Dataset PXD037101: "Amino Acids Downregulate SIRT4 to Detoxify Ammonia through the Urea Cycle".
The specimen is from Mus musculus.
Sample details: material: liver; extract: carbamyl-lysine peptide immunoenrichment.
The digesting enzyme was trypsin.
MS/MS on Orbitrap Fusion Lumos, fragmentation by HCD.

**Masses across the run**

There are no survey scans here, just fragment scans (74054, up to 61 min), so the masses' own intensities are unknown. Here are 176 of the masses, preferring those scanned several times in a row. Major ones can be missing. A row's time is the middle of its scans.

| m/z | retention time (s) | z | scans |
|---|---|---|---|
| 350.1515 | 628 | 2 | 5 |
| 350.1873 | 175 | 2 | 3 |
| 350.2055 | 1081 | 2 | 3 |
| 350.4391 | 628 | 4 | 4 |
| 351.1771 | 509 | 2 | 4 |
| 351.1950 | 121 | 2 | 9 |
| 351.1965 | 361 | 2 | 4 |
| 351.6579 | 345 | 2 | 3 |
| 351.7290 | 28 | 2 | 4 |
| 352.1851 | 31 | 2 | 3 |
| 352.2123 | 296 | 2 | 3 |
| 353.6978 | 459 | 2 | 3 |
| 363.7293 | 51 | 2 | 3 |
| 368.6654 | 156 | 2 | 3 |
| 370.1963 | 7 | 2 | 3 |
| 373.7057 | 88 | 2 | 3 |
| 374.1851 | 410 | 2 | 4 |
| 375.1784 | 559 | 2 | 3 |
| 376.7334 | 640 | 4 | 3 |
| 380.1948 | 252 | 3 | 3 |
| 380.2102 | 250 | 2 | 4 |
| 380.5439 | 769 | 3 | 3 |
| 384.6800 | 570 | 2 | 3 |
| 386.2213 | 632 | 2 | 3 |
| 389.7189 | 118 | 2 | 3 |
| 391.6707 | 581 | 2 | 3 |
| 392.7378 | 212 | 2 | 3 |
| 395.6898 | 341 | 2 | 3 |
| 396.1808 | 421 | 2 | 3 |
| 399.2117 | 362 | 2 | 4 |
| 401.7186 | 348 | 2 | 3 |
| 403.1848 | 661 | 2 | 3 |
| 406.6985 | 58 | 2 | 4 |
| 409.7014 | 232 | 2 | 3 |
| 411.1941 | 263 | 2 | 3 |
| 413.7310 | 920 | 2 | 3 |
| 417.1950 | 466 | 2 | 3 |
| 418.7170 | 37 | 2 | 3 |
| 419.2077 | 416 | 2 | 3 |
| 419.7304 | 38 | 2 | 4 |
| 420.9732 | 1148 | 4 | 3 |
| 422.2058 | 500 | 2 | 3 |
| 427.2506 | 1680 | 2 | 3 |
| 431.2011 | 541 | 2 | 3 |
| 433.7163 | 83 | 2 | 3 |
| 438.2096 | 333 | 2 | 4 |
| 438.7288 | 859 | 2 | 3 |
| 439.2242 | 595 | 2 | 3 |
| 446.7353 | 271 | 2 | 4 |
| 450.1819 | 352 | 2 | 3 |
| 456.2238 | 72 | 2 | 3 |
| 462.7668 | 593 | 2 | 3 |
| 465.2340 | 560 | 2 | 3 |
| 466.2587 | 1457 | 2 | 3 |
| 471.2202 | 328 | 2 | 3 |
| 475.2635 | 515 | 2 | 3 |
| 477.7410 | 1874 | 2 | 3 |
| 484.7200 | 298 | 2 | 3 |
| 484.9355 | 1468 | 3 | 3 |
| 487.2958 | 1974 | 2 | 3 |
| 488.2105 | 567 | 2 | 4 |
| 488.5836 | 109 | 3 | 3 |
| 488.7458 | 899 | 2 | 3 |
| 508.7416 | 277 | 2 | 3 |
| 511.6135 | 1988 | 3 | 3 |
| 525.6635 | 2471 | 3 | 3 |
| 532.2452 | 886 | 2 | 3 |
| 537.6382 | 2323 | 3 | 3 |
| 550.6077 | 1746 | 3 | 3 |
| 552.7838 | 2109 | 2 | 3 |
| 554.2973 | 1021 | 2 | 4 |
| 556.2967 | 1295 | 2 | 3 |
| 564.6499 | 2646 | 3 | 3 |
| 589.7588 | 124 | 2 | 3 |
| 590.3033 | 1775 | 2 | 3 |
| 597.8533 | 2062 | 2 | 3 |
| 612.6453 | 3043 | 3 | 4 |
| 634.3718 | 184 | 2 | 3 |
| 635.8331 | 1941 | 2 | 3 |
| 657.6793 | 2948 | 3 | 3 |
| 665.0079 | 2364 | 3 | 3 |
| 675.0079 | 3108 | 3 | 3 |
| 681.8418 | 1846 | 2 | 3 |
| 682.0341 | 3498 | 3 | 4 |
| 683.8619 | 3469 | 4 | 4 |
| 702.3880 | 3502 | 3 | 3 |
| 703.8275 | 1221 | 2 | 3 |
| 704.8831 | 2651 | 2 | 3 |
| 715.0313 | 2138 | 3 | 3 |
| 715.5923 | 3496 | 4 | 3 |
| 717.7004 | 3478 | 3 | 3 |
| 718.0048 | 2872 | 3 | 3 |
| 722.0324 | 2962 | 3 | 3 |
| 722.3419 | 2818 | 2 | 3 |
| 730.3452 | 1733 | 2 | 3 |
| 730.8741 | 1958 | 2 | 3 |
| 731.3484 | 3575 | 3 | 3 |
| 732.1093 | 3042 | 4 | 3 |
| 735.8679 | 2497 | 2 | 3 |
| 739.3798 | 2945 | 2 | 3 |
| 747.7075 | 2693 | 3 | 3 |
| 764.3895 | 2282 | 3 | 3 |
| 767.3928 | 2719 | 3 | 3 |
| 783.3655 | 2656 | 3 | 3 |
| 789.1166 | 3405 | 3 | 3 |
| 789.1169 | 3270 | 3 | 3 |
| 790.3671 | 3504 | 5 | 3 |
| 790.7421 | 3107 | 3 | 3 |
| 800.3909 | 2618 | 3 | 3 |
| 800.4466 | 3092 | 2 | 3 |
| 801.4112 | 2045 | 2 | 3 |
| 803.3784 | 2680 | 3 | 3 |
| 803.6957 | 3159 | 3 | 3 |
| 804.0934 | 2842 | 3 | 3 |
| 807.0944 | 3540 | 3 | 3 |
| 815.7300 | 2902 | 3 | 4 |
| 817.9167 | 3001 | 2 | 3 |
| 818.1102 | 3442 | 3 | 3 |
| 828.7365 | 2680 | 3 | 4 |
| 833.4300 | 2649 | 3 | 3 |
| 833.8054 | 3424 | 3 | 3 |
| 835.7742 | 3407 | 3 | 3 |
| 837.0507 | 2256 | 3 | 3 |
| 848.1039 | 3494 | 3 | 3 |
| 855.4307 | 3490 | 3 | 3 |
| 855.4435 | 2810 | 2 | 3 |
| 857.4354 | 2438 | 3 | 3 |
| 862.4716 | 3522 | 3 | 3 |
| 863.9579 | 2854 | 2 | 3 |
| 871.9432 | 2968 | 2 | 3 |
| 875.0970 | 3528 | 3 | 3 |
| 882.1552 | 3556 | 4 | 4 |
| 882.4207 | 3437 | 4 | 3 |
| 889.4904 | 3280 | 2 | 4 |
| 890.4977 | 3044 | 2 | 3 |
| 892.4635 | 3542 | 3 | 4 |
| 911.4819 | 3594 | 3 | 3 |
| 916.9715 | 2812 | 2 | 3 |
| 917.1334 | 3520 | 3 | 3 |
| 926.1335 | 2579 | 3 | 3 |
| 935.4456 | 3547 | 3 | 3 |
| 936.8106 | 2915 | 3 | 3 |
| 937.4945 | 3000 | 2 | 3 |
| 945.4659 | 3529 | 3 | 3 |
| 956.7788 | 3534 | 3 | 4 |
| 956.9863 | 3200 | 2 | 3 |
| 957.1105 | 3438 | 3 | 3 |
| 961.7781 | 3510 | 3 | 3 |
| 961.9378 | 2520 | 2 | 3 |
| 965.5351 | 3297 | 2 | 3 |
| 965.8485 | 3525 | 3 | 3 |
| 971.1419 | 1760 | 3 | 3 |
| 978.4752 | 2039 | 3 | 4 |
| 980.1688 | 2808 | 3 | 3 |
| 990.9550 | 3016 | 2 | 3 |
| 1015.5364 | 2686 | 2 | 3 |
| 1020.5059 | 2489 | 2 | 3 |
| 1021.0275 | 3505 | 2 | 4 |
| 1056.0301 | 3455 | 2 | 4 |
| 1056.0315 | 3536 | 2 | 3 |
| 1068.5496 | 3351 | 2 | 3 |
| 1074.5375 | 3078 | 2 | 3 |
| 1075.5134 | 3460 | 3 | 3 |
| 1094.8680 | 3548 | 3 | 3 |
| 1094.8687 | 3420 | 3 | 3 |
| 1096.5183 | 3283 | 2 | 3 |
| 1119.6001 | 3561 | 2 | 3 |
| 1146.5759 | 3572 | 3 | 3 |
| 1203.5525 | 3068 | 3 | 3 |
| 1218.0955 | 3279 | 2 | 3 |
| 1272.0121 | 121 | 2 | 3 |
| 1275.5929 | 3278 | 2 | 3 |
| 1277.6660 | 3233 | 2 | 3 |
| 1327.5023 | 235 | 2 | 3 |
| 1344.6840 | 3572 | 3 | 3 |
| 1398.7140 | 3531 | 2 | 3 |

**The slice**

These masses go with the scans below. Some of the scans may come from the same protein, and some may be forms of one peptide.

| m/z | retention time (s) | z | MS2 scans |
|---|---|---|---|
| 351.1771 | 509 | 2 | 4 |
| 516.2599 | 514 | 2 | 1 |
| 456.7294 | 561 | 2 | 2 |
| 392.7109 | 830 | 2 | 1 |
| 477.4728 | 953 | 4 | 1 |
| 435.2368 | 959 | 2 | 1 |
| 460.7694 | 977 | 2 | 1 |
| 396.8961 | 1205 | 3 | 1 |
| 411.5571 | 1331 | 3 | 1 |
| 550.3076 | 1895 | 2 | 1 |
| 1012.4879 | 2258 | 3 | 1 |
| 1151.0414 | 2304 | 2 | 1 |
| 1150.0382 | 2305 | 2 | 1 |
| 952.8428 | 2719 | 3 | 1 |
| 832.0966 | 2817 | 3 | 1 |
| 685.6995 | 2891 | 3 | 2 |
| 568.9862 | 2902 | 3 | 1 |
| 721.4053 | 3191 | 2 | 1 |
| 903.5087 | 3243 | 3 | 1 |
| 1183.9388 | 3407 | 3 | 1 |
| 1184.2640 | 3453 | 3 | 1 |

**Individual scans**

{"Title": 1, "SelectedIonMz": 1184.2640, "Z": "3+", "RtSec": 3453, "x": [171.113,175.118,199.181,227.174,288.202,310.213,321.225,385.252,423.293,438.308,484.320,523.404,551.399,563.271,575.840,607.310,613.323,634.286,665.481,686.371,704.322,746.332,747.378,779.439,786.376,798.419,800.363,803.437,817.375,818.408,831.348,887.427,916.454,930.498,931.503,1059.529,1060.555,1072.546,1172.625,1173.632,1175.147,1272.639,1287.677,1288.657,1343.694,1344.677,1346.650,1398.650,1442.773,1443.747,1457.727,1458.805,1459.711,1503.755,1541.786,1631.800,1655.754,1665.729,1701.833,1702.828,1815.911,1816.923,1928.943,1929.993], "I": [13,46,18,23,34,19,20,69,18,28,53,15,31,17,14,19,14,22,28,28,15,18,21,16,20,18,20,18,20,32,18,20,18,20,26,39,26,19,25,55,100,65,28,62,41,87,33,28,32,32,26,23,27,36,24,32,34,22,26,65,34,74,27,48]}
Suggested sequence: GLMSEIAAFPVPTIAAMDGFALGGGLELALAC[+57.0215]DLR as its M+3 isotope (prob. 90%)
From: Enoyl-CoA hydratase domain-containing protein 2, mitochondrial (Echdc2, Q3TLP5)
Fragment assignments:
ion	m/z
b2	171.11
y1	175.12
y2	288.20
y4	563.27
y11-17^2	607.31
y5	634.29
y6	747.38
y7	818.41
y8	931.50
y9	1060.56
y10	1173.63
y12	1287.68
y13	1344.68
b18	1815.91
b18 isotope	1816.92

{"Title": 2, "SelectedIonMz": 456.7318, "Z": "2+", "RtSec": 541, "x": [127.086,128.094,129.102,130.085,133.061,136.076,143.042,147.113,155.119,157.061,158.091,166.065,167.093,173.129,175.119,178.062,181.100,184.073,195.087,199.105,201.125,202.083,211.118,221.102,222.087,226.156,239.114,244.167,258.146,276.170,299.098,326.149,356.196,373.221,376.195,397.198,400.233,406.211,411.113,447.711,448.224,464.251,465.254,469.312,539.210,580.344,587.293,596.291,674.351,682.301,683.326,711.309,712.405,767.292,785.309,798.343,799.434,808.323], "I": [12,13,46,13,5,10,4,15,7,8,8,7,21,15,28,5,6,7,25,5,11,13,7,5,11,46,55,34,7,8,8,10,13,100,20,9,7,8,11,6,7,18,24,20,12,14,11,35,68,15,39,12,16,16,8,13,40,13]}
Suggested sequence: THSVDPTR (prob. 98%)
From: Palmitoyltransferase ZDHHC17 (Zdhhc17, Q80TN5)
Fragment assignments:
ion	m/z
y1-17	158.09
y1	175.12
a2	211.12
b2-18	221.10
b2	239.11
y2	276.17
b3	326.15
y3-17	356.20
y3	373.22
y7-18^2	397.20
y7^2	406.21
p-17^2	448.22
y6	674.35

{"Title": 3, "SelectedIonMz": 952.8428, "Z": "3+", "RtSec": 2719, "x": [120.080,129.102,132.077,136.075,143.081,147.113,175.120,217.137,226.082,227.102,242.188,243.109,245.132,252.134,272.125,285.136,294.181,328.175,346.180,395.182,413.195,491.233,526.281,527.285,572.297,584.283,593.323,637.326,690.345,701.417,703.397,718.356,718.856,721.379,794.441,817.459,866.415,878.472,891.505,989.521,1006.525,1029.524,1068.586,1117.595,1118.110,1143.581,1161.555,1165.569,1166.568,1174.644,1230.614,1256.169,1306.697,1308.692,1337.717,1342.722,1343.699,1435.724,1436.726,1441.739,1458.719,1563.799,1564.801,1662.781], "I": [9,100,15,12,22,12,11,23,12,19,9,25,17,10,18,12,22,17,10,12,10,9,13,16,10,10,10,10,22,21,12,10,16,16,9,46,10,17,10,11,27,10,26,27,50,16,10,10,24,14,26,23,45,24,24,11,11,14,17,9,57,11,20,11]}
Suggested sequence: unassigned

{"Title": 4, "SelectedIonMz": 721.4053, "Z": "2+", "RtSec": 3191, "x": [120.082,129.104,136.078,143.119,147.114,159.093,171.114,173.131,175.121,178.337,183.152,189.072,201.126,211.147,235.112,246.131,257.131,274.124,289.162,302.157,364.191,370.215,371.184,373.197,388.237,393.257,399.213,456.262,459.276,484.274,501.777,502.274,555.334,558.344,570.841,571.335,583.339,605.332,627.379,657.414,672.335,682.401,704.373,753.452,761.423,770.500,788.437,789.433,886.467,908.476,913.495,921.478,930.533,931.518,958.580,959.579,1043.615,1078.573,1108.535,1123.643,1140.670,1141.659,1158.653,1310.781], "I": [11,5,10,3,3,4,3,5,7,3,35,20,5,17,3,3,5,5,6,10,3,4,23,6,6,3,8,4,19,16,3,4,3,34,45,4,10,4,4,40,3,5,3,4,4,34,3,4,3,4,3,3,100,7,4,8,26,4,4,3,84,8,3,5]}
Suggested sequence: MGLPIC[+57.0215]LVVAVNR (prob. 99%)
From: Threonine synthase-like 2 (Thnsl2, Q80W22)
Fragment assignments:
ion	m/z
internal GL-28	143.12
internal GL	171.11
y1	175.12
internal LP-28	183.15
b2	189.07
internal LP	211.15
internal IC[+57.0215]-28	246.13
internal IC[+57.0215]	274.12
y2	289.16
b3	302.16
internal C[+57.0215]LV	373.20
y3	388.24
b4	399.21
y4	459.28
y5	558.34
y10^2	570.84
internal PIC[+57.0215]LV	583.34
y11^2	627.38
y6	657.41
b6	672.34
internal PIC[+57.0215]LVV	682.40
y7	770.50
y8-17	913.50
y8	930.53
y9	1043.62
y10-17	1123.64
y10	1140.67
y12	1310.78

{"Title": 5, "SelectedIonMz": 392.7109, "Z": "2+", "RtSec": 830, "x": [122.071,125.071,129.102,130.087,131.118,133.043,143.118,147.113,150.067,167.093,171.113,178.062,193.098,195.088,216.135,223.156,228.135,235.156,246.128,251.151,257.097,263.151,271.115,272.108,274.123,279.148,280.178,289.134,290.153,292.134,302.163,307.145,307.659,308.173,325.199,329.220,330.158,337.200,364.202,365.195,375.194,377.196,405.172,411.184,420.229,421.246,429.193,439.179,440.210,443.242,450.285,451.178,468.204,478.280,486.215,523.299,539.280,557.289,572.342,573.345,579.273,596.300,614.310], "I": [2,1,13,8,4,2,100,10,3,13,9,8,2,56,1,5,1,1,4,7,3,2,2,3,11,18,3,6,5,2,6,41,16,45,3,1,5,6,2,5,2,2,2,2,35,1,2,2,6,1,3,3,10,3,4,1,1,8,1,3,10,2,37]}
Suggested sequence: GIGHLC[+57.0215]K (prob. 99%)
From: L-serine dehydratase/L-threonine deaminase (Sds, Q8VBT2)
Fragment assignments:
ion	m/z
y1-18	129.10
y1-17	130.09
immonium C(cam)	133.04
a2	143.12
y1	147.11
internal GH-28	167.09
b2	171.11
internal GH	195.09
internal HL-28	223.16
b3	228.14
internal LC[+57.0215]-28	246.13
internal HL	251.15
internal LC[+57.0215]	274.12
y4^2	279.15
y2-18	289.13
y2	307.15
y5^2	307.66
internal IGH	308.17
a4	337.20
y6^2	364.20
b4	365.20
internal HLC[+57.0215]	411.18
y3	420.23
a5	450.29
internal GHLC[+57.0215]	468.20
b5	478.28
y4-18	539.28
y4	557.29
y5	614.31

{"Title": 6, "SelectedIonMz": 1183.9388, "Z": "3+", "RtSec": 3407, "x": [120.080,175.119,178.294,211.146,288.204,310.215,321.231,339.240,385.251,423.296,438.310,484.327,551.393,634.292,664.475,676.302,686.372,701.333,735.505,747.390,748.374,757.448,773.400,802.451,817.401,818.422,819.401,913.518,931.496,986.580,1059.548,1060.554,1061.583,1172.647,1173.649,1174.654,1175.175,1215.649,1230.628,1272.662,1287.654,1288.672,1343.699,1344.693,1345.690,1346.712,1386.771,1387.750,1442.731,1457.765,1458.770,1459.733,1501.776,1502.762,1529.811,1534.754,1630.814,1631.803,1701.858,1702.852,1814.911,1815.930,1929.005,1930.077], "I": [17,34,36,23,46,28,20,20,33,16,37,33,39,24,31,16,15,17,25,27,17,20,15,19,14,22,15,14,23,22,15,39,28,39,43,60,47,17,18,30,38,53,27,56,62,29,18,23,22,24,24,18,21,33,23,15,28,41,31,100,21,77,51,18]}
Suggested sequence: GLMSEIAAFPVPTIAAMDGFALGGGLELALAC[+57.0215]DLR as its M+2 isotope (prob. 90%)
From: Enoyl-CoA hydratase domain-containing protein 2, mitochondrial (Echdc2, Q3TLP5)
Fragment assignments:
ion	m/z
immonium F	120.08
y1	175.12
y2	288.20
y5	634.29
y6	747.39
b8	773.40
y7	818.42
y8	931.50
y9	1060.55
y10	1173.65
y10 isotope	1174.65
y11	1230.63
y12	1287.65
y13	1344.69
y13 isotope	1345.69
y14	1457.77
y14 isotope	1458.77
b18	1815.93

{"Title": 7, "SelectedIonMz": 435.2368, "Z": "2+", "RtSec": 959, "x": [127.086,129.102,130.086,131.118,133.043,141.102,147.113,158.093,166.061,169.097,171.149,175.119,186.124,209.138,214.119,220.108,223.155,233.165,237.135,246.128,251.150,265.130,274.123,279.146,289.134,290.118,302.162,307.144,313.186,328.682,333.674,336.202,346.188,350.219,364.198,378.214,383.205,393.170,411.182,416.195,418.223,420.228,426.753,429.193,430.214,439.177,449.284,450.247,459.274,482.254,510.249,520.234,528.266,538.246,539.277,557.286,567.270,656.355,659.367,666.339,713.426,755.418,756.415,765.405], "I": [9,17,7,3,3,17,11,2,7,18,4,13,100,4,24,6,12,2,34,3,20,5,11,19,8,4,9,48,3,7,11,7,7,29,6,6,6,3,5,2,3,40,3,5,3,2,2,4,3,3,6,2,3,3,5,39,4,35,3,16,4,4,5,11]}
Suggested sequence: NVVHLC[+57.0215]K (prob. 99%)
From: Threonine synthase-like 2 (Thnsl2, Q80W22)
Fragment assignments:
ion	m/z
y1-18	129.10
y1-17	130.09
immonium C(cam)	133.04
y1	147.11
a2	186.12
internal VH-28	209.14
b2	214.12
internal HL-28	223.16
internal VH	237.14
internal LC[+57.0215]-28	246.13
internal HL	251.15
internal LC[+57.0215]	274.12
y4^2	279.15
y2-18	289.13
y2-17	290.12
y2	307.14
b3	313.19
y5^2	328.68
internal VVH	336.20
internal VHL	350.22
y6^2	378.21
internal HLC[+57.0215]	411.18
y3	420.23
internal VVHL	449.28
b4	450.25
internal VHLC[+57.0215]	510.25
y4-18	539.28
y4	557.29
y5	656.36
y6	755.42

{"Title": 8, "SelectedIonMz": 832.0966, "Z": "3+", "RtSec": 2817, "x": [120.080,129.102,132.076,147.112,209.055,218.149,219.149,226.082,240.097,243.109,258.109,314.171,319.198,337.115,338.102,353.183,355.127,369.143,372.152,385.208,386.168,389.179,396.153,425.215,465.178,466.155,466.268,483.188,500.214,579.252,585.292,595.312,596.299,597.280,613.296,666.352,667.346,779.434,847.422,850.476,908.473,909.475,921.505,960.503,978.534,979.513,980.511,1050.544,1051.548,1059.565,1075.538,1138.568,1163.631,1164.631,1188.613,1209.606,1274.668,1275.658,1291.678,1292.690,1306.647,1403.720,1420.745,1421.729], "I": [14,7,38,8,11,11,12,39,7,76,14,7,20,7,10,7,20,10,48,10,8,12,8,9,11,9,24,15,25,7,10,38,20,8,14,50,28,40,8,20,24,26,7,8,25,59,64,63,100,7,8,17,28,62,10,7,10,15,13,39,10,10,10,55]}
Suggested sequence: FVDDEKILVEPAC[+57.0215]GAALAAVYSR (prob. 99%)
From: L-serine dehydratase/L-threonine deaminase (Sds, Q8VBT2)
Fragment assignments:
ion	m/z
immonium F	120.08
a2	219.15
y3	425.22
y5	595.31
y12-18^2	596.30
y6	666.35
y7	779.43
b7	847.42
y8	850.48
y9	921.51
b8	960.50
y10	978.53
b9	1059.57
y11	1138.57
b10	1188.61
y12	1209.61
y13	1306.65
Probably mixed in: NQEQLAAELAEFTAK, 2+, precursor 831.92. Ions: y1 147.11, y2 218.15, b2 243.11, y3 319.20, b3 372.15, y4 466.27, b5 613.30, y8 908.47, y9 979.51, y10 1050.54, y11 1163.63, y12 1291.68

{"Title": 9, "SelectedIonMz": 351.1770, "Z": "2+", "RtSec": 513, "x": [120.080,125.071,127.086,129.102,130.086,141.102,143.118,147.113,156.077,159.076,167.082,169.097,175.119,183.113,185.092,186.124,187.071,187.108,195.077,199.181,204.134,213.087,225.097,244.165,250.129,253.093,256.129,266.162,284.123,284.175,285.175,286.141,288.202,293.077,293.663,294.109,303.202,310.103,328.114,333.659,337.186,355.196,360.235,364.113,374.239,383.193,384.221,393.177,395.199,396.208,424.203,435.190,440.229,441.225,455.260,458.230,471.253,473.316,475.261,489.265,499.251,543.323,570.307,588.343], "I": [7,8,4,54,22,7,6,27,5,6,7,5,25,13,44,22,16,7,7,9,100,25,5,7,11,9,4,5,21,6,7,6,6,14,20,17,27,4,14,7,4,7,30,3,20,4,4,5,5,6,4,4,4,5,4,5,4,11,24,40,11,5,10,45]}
Suggested sequence: DPDAVGK (prob. 99%)
From: NADH dehydrogenase [ubiquinone] 1 alpha subcomplex subunit 9, mitochondrial (Ndufa9, Q9DC69)
Fragment assignments:
ion	m/z
y1-18	129.10
y1-17	130.09
y1	147.11
internal DA-28	159.08
a2	185.09
y2-18	186.12
internal DA	187.07
y2-17	187.11
b2-18	195.08
y2	204.13
b2	213.09
internal PDA	284.12
internal DAV	286.14
y6^2	293.66
y3	303.20
b3-18	310.10
b3	328.11
y4	374.24
internal PDAV	383.19
y5-18	471.25
y5	489.27

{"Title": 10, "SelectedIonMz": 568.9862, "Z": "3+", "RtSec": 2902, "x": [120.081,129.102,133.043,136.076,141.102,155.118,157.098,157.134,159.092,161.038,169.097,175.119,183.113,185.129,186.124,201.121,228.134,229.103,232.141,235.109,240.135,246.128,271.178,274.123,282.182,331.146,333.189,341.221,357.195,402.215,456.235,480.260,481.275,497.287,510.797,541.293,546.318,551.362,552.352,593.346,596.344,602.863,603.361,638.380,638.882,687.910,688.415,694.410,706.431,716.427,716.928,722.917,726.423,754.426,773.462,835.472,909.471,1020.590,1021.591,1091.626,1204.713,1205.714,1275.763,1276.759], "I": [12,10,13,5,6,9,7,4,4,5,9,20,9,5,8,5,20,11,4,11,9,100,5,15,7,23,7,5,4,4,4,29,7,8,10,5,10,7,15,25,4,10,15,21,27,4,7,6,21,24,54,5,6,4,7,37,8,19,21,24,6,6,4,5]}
Suggested sequence: C[+57.0215]LGVALAK[+57.0215]ELIFTGR (prob. 90%)
From: Enoyl-CoA hydratase domain-containing protein 2, mitochondrial (Echdc2, Q3TLP5)
Fragment assignments:
ion	m/z
immonium F	120.08
internal GV-28	129.10
a1	133.04
internal GV	157.10
internal AL-28	157.13
y1	175.12
internal AL	185.13
internal GVA	228.13
y2	232.14
a2	246.13
b2	274.12
b3	331.15
y3	333.19
internal LGVA	341.22
y4	480.26
y8^2	510.80
y9^2	546.32
y5	593.35
y10^2	602.86
y10^2 isotope	603.36
y11^2	638.38
y11^2 isotope	638.88
y12^2	687.91
y6-18	688.42
y6	706.43
y13^2	716.43
y7	835.47
y8	1020.59
y8 isotope	1021.59
y9	1091.63
y10	1204.71
y10 isotope	1205.71
y11	1275.76
y11 isotope	1276.76

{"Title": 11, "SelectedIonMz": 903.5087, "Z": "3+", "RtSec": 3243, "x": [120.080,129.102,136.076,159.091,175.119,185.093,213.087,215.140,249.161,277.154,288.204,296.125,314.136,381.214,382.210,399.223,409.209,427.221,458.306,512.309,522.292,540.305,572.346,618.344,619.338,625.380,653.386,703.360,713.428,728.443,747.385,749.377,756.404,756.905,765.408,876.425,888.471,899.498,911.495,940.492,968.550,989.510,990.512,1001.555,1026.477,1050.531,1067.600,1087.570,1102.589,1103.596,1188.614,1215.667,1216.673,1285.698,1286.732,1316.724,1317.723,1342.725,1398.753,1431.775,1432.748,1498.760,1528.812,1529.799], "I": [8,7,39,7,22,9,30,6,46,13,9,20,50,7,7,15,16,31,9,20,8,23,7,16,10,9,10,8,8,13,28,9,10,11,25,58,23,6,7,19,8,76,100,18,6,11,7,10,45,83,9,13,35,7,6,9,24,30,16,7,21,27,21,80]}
Suggested sequence: ETLSAKPGAIVLSVGGGGLLC[+57.0215]GVVQGLR (prob. 90%)
From: L-serine dehydratase/L-threonine deaminase (Sds, Q8VBT2)
Fragment assignments:
ion	m/z
y1	175.12
b2-18	213.09
y2	288.20
y5	572.35
y7	728.44
y16-17^2	756.40
y16-17^2 isotope	756.91
y8	888.47
b10	968.55
y9	1001.56
b11	1067.60
y13	1285.70
y14	1342.73
y16	1528.81
Probably mixed in: YLPDTLLLEEC[+57.0215]GLLR, 2+, precursor 902.98. Ions: b2 277.15, y4 458.31, y6 747.39, y7 876.43, y8 989.51, y9 1102.59, y10 1215.67, y11 1316.72

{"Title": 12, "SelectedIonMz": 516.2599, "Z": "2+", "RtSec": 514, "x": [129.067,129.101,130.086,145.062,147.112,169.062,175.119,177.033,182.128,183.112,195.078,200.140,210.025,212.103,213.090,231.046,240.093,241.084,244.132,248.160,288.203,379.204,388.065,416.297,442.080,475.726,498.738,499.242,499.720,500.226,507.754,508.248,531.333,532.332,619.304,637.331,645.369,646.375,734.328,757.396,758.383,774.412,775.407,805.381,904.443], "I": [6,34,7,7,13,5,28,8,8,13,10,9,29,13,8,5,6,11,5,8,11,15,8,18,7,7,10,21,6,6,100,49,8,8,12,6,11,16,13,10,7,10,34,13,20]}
Suggested sequence: QEENDKLR (prob. 99%)
From: Spectrin alpha chain, non-erythrocytic 1 (Sptan1, P16546)
Fragment assignments:
ion	m/z
y1	175.12
b2-17	241.08
y2	288.20
y3	416.30
p-17^2	507.75
y4	531.33
y5	645.37
y6-17	757.40
y6	774.41

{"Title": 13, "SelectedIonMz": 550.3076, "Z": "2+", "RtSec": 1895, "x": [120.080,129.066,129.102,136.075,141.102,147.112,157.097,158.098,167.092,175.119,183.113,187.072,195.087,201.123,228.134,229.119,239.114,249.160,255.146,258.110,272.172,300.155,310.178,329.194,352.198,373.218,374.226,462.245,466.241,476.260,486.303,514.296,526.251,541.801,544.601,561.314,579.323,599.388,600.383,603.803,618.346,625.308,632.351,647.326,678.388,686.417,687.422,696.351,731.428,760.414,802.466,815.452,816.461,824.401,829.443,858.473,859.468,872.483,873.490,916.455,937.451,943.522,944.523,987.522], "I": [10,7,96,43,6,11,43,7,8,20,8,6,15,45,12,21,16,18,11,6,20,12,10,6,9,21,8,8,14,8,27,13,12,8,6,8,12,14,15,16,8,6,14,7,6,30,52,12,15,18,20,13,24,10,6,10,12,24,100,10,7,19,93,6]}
Suggested sequence: GVAGESLLTPR (prob. 99%)
From: Phospholipase ABHD3 (Abhd3, Q91ZH7)
Fragment assignments:
ion	m/z
a2	129.10
b2	157.10
b2 isotope	158.10
y1	175.12
b3	228.13
y2-17	255.15
internal AGE	258.11
y2	272.17
y3	373.22
y4	486.30
p-17^2	541.80
y5	599.39
y6	686.42
y8	872.48
y9	943.52

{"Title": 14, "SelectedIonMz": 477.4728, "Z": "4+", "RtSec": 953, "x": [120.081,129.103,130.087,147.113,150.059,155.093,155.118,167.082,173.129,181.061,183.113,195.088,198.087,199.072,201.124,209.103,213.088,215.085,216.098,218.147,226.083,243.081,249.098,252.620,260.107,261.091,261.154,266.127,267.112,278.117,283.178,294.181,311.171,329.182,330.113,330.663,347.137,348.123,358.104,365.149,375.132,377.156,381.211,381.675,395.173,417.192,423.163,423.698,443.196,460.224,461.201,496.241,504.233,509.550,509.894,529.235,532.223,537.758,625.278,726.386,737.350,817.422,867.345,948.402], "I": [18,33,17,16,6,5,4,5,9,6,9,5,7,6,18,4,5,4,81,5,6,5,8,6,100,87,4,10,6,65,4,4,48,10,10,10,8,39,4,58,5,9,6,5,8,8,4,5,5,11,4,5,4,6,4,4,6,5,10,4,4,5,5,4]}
Suggested sequence: HQEHKGEIDAHEDSFK (prob. 99%)
From: Spectrin alpha chain, non-erythrocytic 1 (Sptan1, P16546)
Fragment assignments:
ion	m/z
immonium F	120.08
y1-18	129.10
y1-17	130.09
y1	147.11
b3^2	198.09
b2-17	249.10
b2	266.13
y2	294.18
b5^2	330.66
b3-18	377.16
y3	381.21
y6^2	381.68
b3	395.17
y7^2	417.19
b7^2	423.70
y4	496.24
a4	504.23
b13^3	509.55
b9-17^2	529.24
b4	532.22
b9^2	537.76
y5	625.28
y8	948.40

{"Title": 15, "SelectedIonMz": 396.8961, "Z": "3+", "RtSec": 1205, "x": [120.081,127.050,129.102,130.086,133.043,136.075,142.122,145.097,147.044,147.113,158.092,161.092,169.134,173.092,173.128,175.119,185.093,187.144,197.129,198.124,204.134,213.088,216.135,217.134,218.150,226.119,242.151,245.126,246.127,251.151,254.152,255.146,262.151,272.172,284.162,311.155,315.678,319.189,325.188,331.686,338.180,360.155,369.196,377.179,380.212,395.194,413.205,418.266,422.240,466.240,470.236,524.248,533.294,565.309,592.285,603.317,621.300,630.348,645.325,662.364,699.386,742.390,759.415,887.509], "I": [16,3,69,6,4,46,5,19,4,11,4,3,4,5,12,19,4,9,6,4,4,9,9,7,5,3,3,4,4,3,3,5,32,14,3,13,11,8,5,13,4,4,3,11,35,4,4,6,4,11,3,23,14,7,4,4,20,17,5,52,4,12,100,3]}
Suggested sequence: ITSKPPVQYR (prob. 99%)
From: Phospholipase ABHD3 (Abhd3, Q91ZH7)
Fragment assignments:
ion	m/z
immonium Y	136.08
y1-17	158.09
y1	175.12
a2	187.14
b2-18	197.13
internal SK-18	198.12
internal SK	216.14
b3-18	284.16
internal PVQ	325.19
y5^2	331.69
y2	338.18
y6^2	380.21
internal PPVQ	422.24
y3	466.24
y4	565.31
y5	662.36
y6-17	742.39
y6	759.42
y7	887.51

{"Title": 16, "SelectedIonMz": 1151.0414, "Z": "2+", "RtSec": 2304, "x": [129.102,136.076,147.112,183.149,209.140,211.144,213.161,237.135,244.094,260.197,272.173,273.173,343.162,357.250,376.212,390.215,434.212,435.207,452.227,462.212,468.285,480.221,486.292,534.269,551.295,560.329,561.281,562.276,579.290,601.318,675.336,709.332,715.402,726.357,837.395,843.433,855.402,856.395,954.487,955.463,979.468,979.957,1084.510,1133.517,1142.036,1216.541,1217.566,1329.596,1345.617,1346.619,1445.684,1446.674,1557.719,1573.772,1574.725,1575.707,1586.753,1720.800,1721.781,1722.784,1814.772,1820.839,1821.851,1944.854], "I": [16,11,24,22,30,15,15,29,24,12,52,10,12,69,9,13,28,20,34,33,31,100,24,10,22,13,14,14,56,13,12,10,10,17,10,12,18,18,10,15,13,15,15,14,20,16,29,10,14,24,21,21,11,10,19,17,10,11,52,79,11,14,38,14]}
Suggested sequence: ENVHVFEVEGN[+0.9840]SDELDEPIK as its M+1 isotope (prob. 90%)
From: Threonine synthase-like 2 (Thnsl2, Q80W22)
Fragment assignments:
ion	m/z
y1-18	129.10
y1	147.11
internal PI-28	183.15
internal VH-28	209.14
internal PI	211.14
internal VH	237.14
b2	244.09
y2	260.20
b3	343.16
y3	357.25
a4	452.23
b4-18	462.21
y4-18	468.29
b4	480.22
y4	486.29
a5	551.30
b5-18	561.28
b5	579.29
y5	601.32
b6-17	709.33
b6	726.36
b7-18	837.40
y7	843.43
b7	855.40
b8	954.49
y17^2	979.47
p-17^2	1142.04
y11	1217.57
y12	1346.62
y13	1445.68
y14	1574.73
y15	1721.78
y15 isotope	1722.78
b16	1814.77
y16	1820.84
y16 isotope	1821.85

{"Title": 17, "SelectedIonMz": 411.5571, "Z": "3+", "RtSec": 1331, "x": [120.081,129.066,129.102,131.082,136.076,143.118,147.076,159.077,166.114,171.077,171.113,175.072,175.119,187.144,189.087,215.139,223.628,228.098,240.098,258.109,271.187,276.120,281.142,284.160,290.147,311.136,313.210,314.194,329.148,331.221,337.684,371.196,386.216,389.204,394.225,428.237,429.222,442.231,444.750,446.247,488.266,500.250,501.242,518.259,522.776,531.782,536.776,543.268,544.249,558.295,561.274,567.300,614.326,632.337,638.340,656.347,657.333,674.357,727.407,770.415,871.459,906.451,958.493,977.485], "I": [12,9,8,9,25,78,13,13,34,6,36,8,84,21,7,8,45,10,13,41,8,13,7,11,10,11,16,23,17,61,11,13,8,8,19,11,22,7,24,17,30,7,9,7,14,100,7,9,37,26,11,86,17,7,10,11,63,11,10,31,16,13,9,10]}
Suggested sequence: VASSTLLDDRR (prob. 99%)
From: General vesicular transport factor p115 (Uso1, Q9Z1Z0)
Fragment assignments:
ion	m/z
internal AS-28	131.08
a2	143.12
internal SS-28	147.08
internal AS	159.08
y2^2	166.11
internal ST-18	171.08
b2	171.11
internal SS	175.07
y1	175.12
internal TL-28	187.14
internal ST	189.09
internal TL	215.14
y3^2	223.63
internal SST-18	258.11
internal SST	276.12
y4^2	281.14
y2-18	313.21
y2-17	314.19
y2	331.22
y5^2	337.68
internal SSTL	389.20
y6^2	394.23
y3-18	428.24
y3-17	429.22
y7^2	444.75
y3	446.25
y8^2	488.27
internal LDDR	500.25
y9-18^2	522.78
y9^2	531.78
y4-18	543.27
y4-17	544.25
y10-18^2	558.30
y4	561.27
y10^2	567.30
y5-18	656.35
y5-17	657.33
y5	674.36
y6-17	770.42
y7-17	871.46
y8-17	958.49

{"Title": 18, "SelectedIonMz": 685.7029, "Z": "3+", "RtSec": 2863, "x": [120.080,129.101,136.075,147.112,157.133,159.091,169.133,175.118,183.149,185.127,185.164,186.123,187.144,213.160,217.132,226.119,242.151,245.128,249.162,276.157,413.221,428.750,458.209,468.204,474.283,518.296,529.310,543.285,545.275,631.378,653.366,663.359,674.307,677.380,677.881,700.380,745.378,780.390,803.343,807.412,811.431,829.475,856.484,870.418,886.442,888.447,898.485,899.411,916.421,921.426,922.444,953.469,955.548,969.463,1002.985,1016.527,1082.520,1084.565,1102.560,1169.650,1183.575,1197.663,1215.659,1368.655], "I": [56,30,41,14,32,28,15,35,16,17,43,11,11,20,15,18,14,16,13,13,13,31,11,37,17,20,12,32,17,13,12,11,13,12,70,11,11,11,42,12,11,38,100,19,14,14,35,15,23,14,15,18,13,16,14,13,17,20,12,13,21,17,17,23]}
Suggested sequence: ALPFWNEEIVPQIK[+57.0215]EGK (prob. 40%)
From: Phosphoglycerate mutase 1 (Pgam1, Q9DBJ1), if the peptide is right
Fragment assignments:
ion	m/z
immonium F	120.08
y1-18	129.10
y1	147.11
a2	157.13
immonium W	159.09
b2	185.13
y2-18	186.12
y7^2	428.75
y4	518.30
y5	631.38
y7	856.48
y8	955.55
b8-18	969.46
b9-18	1082.52
y10	1197.66

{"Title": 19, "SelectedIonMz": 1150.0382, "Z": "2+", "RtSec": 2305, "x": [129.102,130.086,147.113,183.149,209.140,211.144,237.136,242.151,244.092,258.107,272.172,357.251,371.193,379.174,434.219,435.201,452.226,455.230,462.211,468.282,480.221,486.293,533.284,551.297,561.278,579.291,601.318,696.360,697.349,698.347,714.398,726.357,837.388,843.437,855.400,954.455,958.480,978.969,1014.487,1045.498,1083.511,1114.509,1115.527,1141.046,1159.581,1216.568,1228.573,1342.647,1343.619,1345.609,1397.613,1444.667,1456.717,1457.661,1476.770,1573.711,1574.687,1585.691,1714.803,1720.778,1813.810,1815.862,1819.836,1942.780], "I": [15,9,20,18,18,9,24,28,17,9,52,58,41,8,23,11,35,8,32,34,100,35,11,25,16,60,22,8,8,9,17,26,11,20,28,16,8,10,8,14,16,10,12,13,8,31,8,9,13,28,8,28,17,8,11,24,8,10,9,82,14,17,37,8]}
Suggested sequence: ENVHVFEVEGNSDELDEPIK (prob. 99%)
From: Threonine synthase-like 2 (Thnsl2, Q80W22)
Fragment assignments:
ion	m/z
y1-18	129.10
y1-17	130.09
y1	147.11
internal PI-28	183.15
internal VH-28	209.14
internal PI	211.14
internal VH	237.14
b2	244.09
y3	357.25
a4	452.23
b4-18	462.21
y4-18	468.28
b4	480.22
y4	486.29
a5	551.30
b5-18	561.28
b5	579.29
y5	601.32
y6	714.40
b6	726.36
b7-18	837.39
y7	843.44
b7	855.40
b8	954.46
y8	958.48
y17^2	978.97
y9	1045.50
b9	1083.51
p-18^2	1141.05
y11	1216.57
y12	1345.61
y13	1444.67
y14	1573.71
b14	1585.69
y15	1720.78
b16	1813.81
y16	1819.84

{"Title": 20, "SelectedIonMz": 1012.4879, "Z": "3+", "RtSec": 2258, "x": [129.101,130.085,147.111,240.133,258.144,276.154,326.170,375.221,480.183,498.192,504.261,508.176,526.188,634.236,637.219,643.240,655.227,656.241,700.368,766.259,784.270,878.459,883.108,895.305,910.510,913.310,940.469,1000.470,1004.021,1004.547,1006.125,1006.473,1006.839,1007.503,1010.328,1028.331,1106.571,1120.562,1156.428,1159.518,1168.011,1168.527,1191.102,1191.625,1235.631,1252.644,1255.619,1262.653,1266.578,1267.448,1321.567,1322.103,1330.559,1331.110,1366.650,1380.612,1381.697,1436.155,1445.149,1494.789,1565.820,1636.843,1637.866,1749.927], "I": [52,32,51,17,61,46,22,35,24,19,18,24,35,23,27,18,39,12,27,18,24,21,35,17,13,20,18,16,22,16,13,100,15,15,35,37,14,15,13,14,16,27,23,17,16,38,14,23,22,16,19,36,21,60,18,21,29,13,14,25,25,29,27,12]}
Suggested sequence: no reliable match

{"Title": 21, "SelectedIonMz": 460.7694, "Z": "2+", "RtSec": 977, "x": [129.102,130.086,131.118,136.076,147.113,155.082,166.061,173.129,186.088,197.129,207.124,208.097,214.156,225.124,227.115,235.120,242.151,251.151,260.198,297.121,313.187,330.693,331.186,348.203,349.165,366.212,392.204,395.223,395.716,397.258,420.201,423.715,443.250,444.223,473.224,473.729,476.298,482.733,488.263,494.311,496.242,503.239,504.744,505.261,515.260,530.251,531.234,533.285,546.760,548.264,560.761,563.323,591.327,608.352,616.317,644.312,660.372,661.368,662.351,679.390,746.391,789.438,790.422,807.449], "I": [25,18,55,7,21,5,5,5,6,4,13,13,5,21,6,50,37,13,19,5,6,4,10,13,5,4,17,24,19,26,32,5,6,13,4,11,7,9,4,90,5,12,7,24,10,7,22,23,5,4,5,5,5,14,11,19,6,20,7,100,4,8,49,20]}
Suggested sequence: LQANPHLK (prob. 99%)
From: Aminoacylase-1 (Acy1, Q99JW2)
Fragment assignments:
ion	m/z
y1-18	129.10
y1-17	130.09
y1	147.11
internal AN	186.09
internal PH-28	207.12
a2	214.16
b2-17	225.12
internal PH	235.12
b2	242.15
internal HL	251.15
y2	260.20
b3	313.19
internal PHL	348.20
internal NPH	349.17
y7-17^2	395.72
y3	397.26
internal ANPH	420.20
y4-18	476.30
y4	494.31
y5-17	591.33
y5	608.35
b6-17	644.31
y6	679.39
y7-17	790.42
y7	807.45

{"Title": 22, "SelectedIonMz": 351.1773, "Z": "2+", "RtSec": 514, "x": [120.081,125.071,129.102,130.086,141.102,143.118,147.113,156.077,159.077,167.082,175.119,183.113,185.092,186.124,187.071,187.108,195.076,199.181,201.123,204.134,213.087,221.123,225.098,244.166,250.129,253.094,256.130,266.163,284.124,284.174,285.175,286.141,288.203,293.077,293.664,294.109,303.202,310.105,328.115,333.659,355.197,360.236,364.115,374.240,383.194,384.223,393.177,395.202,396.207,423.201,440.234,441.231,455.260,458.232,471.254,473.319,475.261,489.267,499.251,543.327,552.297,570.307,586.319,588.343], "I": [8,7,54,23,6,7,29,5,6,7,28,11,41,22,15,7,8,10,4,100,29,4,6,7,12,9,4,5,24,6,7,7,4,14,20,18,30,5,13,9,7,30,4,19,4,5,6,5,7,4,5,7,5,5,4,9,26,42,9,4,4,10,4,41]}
Same precursor as scan 9 and at about the same time. Recurring here: scan 9's b2, b3, y1, y2, y3, y4, y5 and y6^2.
Suggested sequence: DPDAVGK (prob. 99%)
From: NADH dehydrogenase [ubiquinone] 1 alpha subcomplex subunit 9, mitochondrial (Ndufa9, Q9DC69)
Fragment assignments:
ion	m/z
y1-18	129.10
y1-17	130.09
y1	147.11
internal DA-28	159.08
a2	185.09
y2-18	186.12
internal DA	187.07
y2-17	187.11
b2-18	195.08
y2	204.13
b2	213.09
internal PDA	284.12
internal DAV	286.14
y6^2	293.66
y3	303.20
b3-18	310.11
b3	328.12
y4	374.24
internal PDAV	383.19
y5-18	471.25
y5	489.27
y6	586.32

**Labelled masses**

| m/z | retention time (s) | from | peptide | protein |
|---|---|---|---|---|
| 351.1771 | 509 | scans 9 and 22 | DPDAVGK | Ndufa9 |
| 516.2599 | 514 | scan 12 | QEENDKLR | Sptan1 |
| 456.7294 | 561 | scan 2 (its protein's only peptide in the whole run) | THSVDPTR | Zdhhc17 (rests on one peptide) |
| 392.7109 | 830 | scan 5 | GIGHLC[+57.0215]K | Sds |
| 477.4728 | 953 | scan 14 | HQEHKGEIDAHEDSFK | Sptan1 |
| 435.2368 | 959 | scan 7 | NVVHLC[+57.0215]K | Thnsl2 |
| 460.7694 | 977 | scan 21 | LQANPHLK | Acy1 |
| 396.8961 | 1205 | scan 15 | ITSKPPVQYR | Abhd3 |
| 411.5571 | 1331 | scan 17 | VASSTLLDDRR | Uso1 |
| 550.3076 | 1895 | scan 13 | GVAGESLLTPR | Abhd3 |
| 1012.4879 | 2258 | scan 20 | unlabelled | - |
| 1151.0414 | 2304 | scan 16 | ENVHVFEVEGN[+0.9840]SDELDEPIK as its M+1 isotope | Thnsl2 |
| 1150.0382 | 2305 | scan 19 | ENVHVFEVEGNSDELDEPIK | Thnsl2 |
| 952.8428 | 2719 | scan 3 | unlabelled | - |
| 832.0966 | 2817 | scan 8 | FVDDEKILVEPAC[+57.0215]GAALAAVYSR | Sds |
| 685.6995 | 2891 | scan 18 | ALPFWNEEIVPQIK[+57.0215]EGK (only a guess) | Pgam1, if the peptide is right |
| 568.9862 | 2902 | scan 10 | C[+57.0215]LGVALAK[+57.0215]ELIFTGR | Echdc2 |
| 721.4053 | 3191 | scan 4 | MGLPIC[+57.0215]LVVAVNR | Thnsl2 |
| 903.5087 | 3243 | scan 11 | ETLSAKPGAIVLSVGGGGLLC[+57.0215]GVVQGLR | Sds |
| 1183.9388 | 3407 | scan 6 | GLMSEIAAFPVPTIAAMDGFALGGGLELALAC[+57.0215]DLR as its M+2 isotope | Echdc2 |
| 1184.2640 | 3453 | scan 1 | GLMSEIAAFPVPTIAAMDGFALGGGLELALAC[+57.0215]DLR as its M+3 isotope | Echdc2 |

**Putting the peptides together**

- Scans 1, 6 and 10: 2 peptides of Enoyl-CoA hydratase domain-containing protein 2, mitochondrial (Echdc2, Q3TLP5). These scans cover residues 120-154 and 184-198 of its 296 residues.
- Scans 4, 7, 16 and 19: 3 peptides of Threonine synthase-like 2 (Thnsl2, Q80W22). These scans cover residues 88-94, 184-203 and 275-287 of its 483 residues.
- Scans 5, 8 and 11: 3 peptides of L-serine dehydratase/L-threonine deaminase (Sds, Q8VBT2). These scans cover residues 44-50, 154-181 and 258-280 of its 327 residues.
- Scans 12 and 14: 2 peptides of Spectrin alpha chain, non-erythrocytic 1 (Sptan1, P16546). These scans cover residues 403-418 and 2200-2207 of its 2472 residues.
- Scans 13 and 15: 2 peptides of Phospholipase ABHD3 (Abhd3, Q91ZH7). These scans cover residues 99-108 and 178-188 of its 411 residues.